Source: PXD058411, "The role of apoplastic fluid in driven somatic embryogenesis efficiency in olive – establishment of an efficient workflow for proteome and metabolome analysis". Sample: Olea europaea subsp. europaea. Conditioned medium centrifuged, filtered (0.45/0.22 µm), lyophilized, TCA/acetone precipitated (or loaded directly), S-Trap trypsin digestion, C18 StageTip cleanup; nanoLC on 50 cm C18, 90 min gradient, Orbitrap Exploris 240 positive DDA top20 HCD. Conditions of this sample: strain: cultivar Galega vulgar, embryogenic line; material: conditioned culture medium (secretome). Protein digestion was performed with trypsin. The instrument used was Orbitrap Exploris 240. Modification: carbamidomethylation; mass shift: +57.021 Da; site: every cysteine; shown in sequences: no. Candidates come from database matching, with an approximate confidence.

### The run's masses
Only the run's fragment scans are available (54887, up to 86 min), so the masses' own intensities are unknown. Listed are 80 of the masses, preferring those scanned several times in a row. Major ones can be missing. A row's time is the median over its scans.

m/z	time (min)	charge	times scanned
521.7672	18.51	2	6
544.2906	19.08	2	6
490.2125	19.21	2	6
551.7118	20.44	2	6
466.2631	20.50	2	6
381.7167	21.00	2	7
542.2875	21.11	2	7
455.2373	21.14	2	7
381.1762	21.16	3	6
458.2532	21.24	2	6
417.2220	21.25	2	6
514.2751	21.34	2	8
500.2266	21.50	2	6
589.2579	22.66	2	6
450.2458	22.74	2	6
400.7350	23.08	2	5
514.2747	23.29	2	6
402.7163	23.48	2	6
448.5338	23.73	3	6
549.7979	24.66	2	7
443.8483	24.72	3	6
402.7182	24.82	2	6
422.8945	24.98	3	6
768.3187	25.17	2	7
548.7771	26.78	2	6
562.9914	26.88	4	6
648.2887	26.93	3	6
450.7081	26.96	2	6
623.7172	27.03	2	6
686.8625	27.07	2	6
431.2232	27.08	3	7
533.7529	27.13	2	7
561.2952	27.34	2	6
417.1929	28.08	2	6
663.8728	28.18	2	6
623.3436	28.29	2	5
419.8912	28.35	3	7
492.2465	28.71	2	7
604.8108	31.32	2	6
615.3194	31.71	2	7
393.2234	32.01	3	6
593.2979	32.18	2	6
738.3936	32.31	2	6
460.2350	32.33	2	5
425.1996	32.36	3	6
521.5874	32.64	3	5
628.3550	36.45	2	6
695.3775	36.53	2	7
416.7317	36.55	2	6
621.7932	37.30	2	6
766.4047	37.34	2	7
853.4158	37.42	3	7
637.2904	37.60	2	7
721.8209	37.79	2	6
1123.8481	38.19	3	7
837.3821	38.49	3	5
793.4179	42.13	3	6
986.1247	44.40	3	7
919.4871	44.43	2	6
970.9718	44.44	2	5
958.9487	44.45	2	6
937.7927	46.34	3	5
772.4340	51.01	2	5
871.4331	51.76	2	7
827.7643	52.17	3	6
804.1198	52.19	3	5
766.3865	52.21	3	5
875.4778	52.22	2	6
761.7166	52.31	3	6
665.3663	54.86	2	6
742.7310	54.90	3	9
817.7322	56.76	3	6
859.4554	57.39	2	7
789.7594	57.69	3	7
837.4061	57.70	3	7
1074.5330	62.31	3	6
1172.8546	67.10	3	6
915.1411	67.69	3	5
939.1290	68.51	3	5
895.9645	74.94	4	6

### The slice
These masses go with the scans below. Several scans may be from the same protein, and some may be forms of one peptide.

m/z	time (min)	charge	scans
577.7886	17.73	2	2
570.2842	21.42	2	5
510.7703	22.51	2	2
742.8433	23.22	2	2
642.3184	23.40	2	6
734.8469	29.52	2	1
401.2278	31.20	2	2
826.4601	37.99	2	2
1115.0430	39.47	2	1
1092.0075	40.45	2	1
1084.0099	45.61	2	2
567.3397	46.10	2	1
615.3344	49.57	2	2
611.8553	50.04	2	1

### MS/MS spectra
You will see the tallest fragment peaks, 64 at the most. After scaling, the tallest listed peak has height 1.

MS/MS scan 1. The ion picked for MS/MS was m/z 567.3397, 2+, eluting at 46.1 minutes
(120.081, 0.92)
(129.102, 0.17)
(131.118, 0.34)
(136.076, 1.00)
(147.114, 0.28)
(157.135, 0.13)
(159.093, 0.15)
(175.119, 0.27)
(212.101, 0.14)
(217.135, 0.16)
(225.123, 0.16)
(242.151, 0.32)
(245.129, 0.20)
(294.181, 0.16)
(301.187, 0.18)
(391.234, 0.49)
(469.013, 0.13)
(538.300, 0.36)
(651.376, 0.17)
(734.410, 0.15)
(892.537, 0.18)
Peptide call: LQQIIFPFK
Chance of being right: 99%
Assignments:
120.08  imm F
391.23  y3
538.30  y4
242.15  b2
147.11  y1
245.13  int. FP
892.54  y7
651.38  y5
129.10  y1-H2O
217.14  int. FP-CO
225.12  b2-NH3
294.18  y2

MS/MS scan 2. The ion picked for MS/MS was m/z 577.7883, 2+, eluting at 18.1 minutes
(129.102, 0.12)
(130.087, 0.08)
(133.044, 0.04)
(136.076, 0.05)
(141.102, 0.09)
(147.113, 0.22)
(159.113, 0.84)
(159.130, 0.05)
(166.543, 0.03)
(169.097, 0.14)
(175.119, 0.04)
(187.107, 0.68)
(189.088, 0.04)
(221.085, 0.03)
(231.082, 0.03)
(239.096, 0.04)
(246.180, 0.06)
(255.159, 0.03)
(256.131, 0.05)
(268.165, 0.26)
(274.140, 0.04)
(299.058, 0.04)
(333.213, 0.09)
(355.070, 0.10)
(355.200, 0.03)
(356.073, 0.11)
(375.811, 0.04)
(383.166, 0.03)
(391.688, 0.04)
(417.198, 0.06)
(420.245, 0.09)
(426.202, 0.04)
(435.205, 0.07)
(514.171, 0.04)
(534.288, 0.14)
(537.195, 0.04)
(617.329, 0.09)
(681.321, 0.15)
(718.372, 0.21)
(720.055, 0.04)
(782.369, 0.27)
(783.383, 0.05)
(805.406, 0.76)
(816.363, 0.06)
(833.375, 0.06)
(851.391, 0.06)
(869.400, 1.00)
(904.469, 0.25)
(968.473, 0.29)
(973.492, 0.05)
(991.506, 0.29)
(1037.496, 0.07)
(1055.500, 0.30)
Peptide call: VSVSTM(ox)NSSVK
Chance of being right: 99%
Assignments:
869.40  y8
159.11  a2
805.41  y8-CH4SO
187.11  b2
1055.50  y10
991.51  y10-CH4SO
968.47  y9
782.37  y7
268.17  b3-H2O
904.47  y9-CH4SO
147.11  y1
718.37  y7-CH4SO
681.32  y6
534.29  y5
169.10  b2-H2O
129.10  y1-H2O
333.21  y3
420.25  y4
130.09  y1-NH3
435.21  y8 2+
1037.50  y10-H2O
851.39  y8-H2O
246.18  y2
256.13  int. SVS-H2O
426.20  y8-H2O 2+
274.14  int. SVS
391.69  y7 2+
189.09  int. ST
355.20  b4-H2O

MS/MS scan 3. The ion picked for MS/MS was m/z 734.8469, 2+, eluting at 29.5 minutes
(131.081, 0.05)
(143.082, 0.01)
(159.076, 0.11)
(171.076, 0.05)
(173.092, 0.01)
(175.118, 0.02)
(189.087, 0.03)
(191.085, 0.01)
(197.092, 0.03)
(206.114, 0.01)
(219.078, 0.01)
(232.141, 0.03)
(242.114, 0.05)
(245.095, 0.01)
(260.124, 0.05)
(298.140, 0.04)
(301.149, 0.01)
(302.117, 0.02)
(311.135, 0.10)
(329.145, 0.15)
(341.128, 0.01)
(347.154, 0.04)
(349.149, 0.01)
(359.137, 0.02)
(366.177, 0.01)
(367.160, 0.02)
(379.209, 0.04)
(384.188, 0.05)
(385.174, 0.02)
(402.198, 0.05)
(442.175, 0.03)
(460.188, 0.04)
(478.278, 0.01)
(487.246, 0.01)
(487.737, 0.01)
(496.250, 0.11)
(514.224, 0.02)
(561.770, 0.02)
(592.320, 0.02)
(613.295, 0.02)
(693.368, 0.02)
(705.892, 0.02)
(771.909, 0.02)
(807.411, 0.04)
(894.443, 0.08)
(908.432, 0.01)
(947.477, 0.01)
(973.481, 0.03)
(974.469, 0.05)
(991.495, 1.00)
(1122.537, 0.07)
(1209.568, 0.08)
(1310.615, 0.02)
Peptide call: SATSMPSNTNVFGR
Chance of being right: 99%
Assignments:
991.50  y9
329.15  b4-H2O
159.08  b2
496.25  y9 2+
894.44  y8
1209.57  y11
1122.54  y10
242.11  b3-H2O
260.12  b3
974.47  y9-NH3
131.08  a2
171.08  int. TS-H2O
379.21  y3
807.41  y7
460.19  b5-H2O
347.15  b4
973.48  y9-H2O
189.09  int. TS
232.14  y2
693.37  y6
592.32  y5
561.77  y10 2+
1310.62  y12
514.22  int. PSNTN
613.30  int. PSNTNV
175.12  y1
487.25  y9-H2O 2+
487.74  y9-NH3 2+
478.28  y4
219.08  int. SM
191.09  int. SM-CO
173.09  int. AT

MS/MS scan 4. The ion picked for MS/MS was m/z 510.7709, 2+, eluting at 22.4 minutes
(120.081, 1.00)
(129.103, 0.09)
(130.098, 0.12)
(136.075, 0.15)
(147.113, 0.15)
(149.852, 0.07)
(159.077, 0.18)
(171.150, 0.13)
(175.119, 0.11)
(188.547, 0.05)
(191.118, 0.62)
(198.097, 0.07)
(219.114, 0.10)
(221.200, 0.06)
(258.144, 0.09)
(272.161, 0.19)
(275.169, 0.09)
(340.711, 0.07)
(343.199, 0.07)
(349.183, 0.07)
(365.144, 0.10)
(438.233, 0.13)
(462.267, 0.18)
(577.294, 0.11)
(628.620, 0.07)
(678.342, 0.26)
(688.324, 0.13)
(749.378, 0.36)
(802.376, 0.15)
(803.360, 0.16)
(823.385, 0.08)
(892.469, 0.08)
Peptide call: TGLATDISSR
Chance of being right: 99%
Assignments:
749.38  y7
678.34  y6
272.16  b3
159.08  b2
462.27  y4
175.12  y1
577.29  y5
343.20  b4
349.18  y3

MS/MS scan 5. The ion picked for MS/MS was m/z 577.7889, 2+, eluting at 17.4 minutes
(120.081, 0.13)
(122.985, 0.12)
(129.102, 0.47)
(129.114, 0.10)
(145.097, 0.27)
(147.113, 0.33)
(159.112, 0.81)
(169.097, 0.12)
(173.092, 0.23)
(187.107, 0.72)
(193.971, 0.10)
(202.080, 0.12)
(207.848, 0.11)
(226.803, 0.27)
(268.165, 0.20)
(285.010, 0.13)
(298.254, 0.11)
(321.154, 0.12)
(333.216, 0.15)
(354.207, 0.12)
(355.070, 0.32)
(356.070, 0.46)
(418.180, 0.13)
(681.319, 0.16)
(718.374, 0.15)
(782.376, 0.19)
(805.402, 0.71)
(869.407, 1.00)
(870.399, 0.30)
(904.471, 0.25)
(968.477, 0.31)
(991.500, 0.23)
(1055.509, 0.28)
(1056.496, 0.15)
The same precursor as scan 2. Shared peaks include scan 2's b2, y1, y3, y6, y7, y8, y9 and y10.
Peptide call: VSVSTM(ox)NSSVK
Chance of being right: 99%
Assignments:
869.41  y8
159.11  a2
187.11  b2
129.10  y1-H2O
147.11  y1
968.48  y9
1055.51  y10
904.47  y9-CH4SO
268.17  b3-H2O
782.38  y7
681.32  y6
333.22  y3
718.37  y7-CH4SO
169.10  b2-H2O

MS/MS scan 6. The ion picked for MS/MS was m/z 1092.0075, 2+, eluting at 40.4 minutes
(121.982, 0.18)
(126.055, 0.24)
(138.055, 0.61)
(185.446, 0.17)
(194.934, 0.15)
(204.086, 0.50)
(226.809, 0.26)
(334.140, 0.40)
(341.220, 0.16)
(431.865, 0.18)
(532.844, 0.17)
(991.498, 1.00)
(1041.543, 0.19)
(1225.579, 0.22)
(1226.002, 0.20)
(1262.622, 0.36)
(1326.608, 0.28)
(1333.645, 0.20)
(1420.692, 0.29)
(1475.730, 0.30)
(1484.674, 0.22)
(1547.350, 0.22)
Peptide call: SYTVTFSATSM(ox)PSNTNVFGR
Chance of being right: 60%
Assignments:
991.50  y9
334.14  b3-H2O
1326.61  y12
1225.58  y11
1484.67  y14
1333.65  y13-CH4SO

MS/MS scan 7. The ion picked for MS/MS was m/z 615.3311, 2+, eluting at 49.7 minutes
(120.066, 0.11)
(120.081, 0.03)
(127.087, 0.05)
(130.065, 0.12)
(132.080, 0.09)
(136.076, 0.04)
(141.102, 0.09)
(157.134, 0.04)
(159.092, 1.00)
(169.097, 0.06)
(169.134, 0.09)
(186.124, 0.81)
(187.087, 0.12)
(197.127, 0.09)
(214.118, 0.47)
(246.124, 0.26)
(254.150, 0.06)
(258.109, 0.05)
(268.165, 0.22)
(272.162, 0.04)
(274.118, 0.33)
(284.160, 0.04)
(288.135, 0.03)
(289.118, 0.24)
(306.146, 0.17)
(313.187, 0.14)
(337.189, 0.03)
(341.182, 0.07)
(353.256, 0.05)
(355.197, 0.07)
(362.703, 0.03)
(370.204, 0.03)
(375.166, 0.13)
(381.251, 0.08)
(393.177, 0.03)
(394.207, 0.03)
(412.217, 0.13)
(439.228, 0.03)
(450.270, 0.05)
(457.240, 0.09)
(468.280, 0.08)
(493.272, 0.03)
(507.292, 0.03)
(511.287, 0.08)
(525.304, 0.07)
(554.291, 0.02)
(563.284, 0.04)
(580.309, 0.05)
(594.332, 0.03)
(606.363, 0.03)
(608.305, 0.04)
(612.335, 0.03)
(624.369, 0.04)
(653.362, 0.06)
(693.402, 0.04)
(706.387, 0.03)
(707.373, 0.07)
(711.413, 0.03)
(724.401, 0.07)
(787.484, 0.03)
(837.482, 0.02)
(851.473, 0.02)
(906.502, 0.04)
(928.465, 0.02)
Peptide call: NVVGSPVAISWT
Chance of being right: 99%
Assignments:
159.09  imm W
186.12  a2
214.12  b2
274.12  int. SW
246.12  int. SW-CO
268.17  int. PVA
306.15  y2
313.19  b3
375.17  y3-H2O
120.07  y1
169.13  int. PV-CO
197.13  int. PV
457.24  b5
468.28  int. PVAIS
381.25  int. PVAI
724.40  b8
355.20  int. SPVA
341.18  int. VGSP
707.37  b8-NH3
254.15  int. AIS-H2O
653.36  b7
906.50  b10-H2O
284.16  int. SPV
272.16  int. AIS
439.23  b5-H2O
288.14  y2-H2O
393.18  y3
706.39  b8-H2O
554.29  b6
837.48  b9

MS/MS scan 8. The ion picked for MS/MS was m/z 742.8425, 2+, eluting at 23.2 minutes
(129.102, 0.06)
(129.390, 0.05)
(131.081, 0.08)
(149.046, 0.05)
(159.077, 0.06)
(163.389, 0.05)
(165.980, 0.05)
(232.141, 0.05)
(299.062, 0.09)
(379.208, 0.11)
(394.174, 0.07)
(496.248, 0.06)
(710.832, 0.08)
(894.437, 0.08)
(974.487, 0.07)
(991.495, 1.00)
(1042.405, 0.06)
Relative to scan 3, this peptide measures about 15.99 Da heavier. Recurring here: scan 3's b2, y2, y3, y8, y9 and y9 2+.
Peptide call: SATSM(ox)PSNTNVFGR
Chance of being right: 85%
Assignments:
991.50  y9
379.21  y3
131.08  a2
894.44  y8
496.25  y9 2+
159.08  b2
232.14  y2

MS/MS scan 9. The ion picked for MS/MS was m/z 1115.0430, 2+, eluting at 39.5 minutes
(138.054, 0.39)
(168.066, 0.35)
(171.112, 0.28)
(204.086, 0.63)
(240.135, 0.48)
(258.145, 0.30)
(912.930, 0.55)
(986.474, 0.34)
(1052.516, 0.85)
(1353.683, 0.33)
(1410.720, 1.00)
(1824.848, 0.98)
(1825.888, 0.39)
Peptide call: AVSFPADMGSTIGSGSSTGSSVVK
Chance of being right: 90%
Assignments:
1410.72  y16
1824.85  y20
1052.52  y12
912.93  y20 2+
240.14  b3-H2O
986.47  y21 2+
1353.68  y15
258.15  b3
171.11  b2

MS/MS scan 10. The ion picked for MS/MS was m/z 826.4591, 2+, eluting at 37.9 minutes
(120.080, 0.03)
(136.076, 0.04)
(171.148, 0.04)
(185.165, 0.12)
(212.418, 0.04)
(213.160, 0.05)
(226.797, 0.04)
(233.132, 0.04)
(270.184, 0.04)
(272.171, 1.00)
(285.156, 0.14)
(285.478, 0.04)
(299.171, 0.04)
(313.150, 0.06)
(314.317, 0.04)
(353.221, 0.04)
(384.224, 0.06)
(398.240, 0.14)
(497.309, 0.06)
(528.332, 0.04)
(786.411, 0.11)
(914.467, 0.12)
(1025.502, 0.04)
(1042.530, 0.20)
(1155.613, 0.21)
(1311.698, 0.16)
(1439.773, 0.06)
Peptide call: IVQGVIQQALQSDPR
Chance of being right: 99%
Assignments:
272.17  y2
1155.61  y10
1042.53  y9
1311.70  y12
398.24  b4
285.16  int. VQG
185.17  a2
914.47  y8
786.41  y7
497.31  b5
384.22  int. VQGV
1439.77  y13
213.16  b2
270.18  int. GVI
1025.50  y9-NH3

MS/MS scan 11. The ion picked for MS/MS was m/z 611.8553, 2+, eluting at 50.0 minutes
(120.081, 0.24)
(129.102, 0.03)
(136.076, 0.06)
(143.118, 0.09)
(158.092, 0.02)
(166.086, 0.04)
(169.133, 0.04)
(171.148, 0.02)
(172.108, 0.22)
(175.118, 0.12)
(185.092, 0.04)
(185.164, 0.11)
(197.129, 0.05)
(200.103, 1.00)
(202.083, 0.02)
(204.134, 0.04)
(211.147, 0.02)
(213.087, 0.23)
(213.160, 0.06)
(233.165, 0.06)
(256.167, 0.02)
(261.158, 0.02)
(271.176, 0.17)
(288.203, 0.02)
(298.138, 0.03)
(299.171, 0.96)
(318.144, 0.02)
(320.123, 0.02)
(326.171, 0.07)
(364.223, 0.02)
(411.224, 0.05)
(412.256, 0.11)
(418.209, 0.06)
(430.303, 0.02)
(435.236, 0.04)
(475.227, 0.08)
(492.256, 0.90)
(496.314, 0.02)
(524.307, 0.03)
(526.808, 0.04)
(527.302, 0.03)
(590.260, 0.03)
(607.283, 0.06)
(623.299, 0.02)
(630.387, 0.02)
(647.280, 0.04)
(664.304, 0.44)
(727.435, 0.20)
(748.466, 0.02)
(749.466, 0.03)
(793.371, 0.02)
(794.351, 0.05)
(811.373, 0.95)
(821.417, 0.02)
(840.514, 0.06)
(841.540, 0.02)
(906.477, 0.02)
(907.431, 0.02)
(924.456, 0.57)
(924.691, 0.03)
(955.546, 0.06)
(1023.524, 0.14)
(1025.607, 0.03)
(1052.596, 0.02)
Peptide call: GIPDLPAELLGK
Chance of being right: 90%
Assignments:
727.44  y7
412.26  y8-NH3 2+
143.12  a2
955.55  y9
840.51  y8
204.13  y2
526.81  y10 2+
129.10  y1-H2O
1052.60  y10
364.22  y7 2+
906.48  b9
630.39  y6
430.30  y4

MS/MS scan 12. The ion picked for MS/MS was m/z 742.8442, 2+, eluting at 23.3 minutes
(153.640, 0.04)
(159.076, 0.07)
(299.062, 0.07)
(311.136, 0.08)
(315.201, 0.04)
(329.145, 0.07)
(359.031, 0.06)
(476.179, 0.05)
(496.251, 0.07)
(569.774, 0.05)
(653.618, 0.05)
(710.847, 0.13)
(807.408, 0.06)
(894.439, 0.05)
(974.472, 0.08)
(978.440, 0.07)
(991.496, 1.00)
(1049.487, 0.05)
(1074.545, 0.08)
Same precursor as scan 8 and at about the same time. The peaks in common include scan 8's b2, y8, y9 and y9 2+.
Peptide call: SATSM(ox)PSNTNVFGR
Chance of being right: 90%
Assignments:
991.50  y9
710.85  precursor-CH4SO 2+
974.47  y9-NH3
496.25  y9 2+
159.08  b2
329.15  b4-H2O
807.41  y7
894.44  y8
476.18  b5-H2O

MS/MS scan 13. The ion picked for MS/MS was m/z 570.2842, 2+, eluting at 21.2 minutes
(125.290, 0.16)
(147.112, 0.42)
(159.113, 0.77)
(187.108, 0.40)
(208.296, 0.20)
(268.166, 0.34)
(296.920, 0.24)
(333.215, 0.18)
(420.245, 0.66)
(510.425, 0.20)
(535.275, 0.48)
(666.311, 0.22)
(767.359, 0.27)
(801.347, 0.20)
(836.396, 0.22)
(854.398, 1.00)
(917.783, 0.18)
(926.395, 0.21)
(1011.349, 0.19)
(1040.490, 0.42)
Against scan 2, this peptide measures about 15.01 Da lighter. The peaks in common include scan 2's b2, y1, y3 and y4. Shifted by that mass: that scan's y6 to 666.31, y7 to 767.36, y8 to 854.40, y10 to 1040.49.
Peptide call: VSVSTMN(deam)SSVK
Chance of being right: 99%
Assignments:
854.40  y8
159.11  a2
420.25  y4
535.28  y5
1040.49  y10
147.11  y1
187.11  b2
268.17  b3-H2O
767.36  y7
666.31  y6
333.22  y3

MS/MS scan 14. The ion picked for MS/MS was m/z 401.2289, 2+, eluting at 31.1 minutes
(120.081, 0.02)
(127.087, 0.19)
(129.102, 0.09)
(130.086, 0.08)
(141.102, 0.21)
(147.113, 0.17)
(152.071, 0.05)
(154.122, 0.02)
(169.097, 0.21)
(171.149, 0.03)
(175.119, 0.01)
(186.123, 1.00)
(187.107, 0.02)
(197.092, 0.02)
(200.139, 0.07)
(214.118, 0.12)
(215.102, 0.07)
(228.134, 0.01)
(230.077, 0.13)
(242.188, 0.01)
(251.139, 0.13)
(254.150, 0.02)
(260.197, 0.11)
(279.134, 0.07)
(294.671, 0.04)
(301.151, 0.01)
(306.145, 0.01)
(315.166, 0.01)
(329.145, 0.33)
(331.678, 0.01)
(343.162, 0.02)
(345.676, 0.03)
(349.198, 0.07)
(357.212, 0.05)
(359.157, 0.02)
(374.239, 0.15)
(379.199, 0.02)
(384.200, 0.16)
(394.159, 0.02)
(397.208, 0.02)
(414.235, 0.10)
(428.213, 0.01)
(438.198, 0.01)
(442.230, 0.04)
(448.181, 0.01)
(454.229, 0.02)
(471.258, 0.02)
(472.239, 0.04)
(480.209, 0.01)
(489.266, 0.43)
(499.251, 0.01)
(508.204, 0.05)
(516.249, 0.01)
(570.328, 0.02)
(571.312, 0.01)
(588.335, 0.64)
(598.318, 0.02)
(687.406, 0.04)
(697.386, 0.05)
Peptide call: NVVDNIK
Chance of being right: 99%
Assignments:
186.12  a2
588.34  y5
489.27  y4
329.15  int. VDN
147.11  y1
374.24  y3
230.08  int. DN
214.12  b2
260.20  y2
129.10  y1-H2O
130.09  y1-NH3
215.10  int. VD
200.14  int. NI-CO
357.21  y3-NH3
294.67  y5 2+
442.23  int. VDNI
687.41  y6
472.24  y4-NH3
343.16  int. DNI
471.26  y4-H2O
197.09  b2-NH3
570.33  y5-H2O
187.11  int. VD-CO
228.13  int. NI
428.21  b4
242.19  y2-H2O
571.31  y5-NH3

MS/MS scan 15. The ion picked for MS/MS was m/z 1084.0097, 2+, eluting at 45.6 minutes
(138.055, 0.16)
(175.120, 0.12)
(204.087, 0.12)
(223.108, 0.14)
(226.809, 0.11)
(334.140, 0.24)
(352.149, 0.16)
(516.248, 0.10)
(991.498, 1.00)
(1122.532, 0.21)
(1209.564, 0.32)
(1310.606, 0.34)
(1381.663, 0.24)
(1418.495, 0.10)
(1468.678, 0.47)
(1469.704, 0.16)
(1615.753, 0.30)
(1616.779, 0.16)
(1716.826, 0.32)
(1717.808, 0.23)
Compared with scan 3, this peptide measures about 698.33 Da heavier. Recurring here: scan 3's y1, y9, y10, y11 and y12.
Peptide call: SYTVTFSATSMPSNTNVFGR
Chance of being right: 99%
Assignments:
991.50  y9
1468.68  y14
1310.61  y12
1209.56  y11
1716.83  y16
1615.75  y15
334.14  b3-H2O
1381.66  y13
1122.53  y10
352.15  b3
223.11  a2
175.12  y1

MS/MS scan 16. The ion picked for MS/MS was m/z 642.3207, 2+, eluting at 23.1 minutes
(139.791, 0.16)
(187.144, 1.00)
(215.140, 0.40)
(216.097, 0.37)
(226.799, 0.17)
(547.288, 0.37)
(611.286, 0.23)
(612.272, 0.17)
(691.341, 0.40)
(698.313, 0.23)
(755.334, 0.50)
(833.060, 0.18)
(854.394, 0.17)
Peptide call: TLTNVGSPGM(ox)YK
Chance of being right: 85%
Assignments:
187.14  a2
755.33  y7
215.14  b2
216.10  int. TN
611.29  y5
698.31  y6
854.39  y8

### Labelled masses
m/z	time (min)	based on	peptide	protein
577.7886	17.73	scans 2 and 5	VSVSTM(ox)NSSVK	Subtilisin-like protease (A0A8S0Q1I6)
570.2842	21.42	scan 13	VSVSTMN(deam)SSVK	Subtilisin-like protease (A0A8S0Q1I6)
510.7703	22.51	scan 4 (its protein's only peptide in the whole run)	TGLATDISSR	FAS1 domain-containing protein (A0A8S0RAA7) (rests on one peptide)
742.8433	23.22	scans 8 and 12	SATSM(ox)PSNTNVFGR	Subtilisin-like protease (A0A8S0Q1I6)
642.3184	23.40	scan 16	TLTNVGSPGM(ox)YK	Subtilisin-like protease (A0A8S0Q1I6)
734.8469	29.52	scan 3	SATSMPSNTNVFGR	Subtilisin-like protease (A0A8S0Q1I6)
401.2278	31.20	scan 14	NVVDNIK	Peroxidase (A0A8S0SYY5)
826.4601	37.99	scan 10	IVQGVIQQALQSDPR	Peroxidase (A0A8S0SYY5)
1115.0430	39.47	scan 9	AVSFPADMGSTIGSGSSTGSSVVK	Subtilisin-like protease (A0A8S0Q1I6)
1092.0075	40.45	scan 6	SYTVTFSATSM(ox)PSNTNVFGR (uncertain)	Subtilisin-like protease (A0A8S0Q1I6), if the peptide is right
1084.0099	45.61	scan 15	SYTVTFSATSMPSNTNVFGR	Subtilisin-like protease (A0A8S0Q1I6)
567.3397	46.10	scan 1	LQQIIFPFK	allene-oxide cyclase (A0A8S0Q235)
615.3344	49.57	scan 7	NVVGSPVAISWT	Subtilisin-like protease (A0A8S0Q1I6)
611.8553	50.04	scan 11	GIPDLPAELLGK	allene-oxide cyclase (A0A8S0Q235)

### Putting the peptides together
- Scans 1 and 11: 2 peptides of allene-oxide cyclase (OLEA9_A028707, A0A8S0Q235). These scans cover residues 193-201 and 210-221 of its 249 residues.
- Scans 2, 3, 5, 7, 8, 9, 12, 13, 15 and 16: 6 peptides of Subtilisin-like protease (OLEA9_A038678, A0A8S0Q1I6). These scans cover residues 663-686, 690-712, 730-749 and 757-768 of its 768 residues. Scan 6 may belong here too.
- Scans 10 and 14: 2 peptides of Peroxidase (OLEA9_A000730, A0A8S0SYY5). These scans cover residues 41-55 and 102-108 of its 327 residues.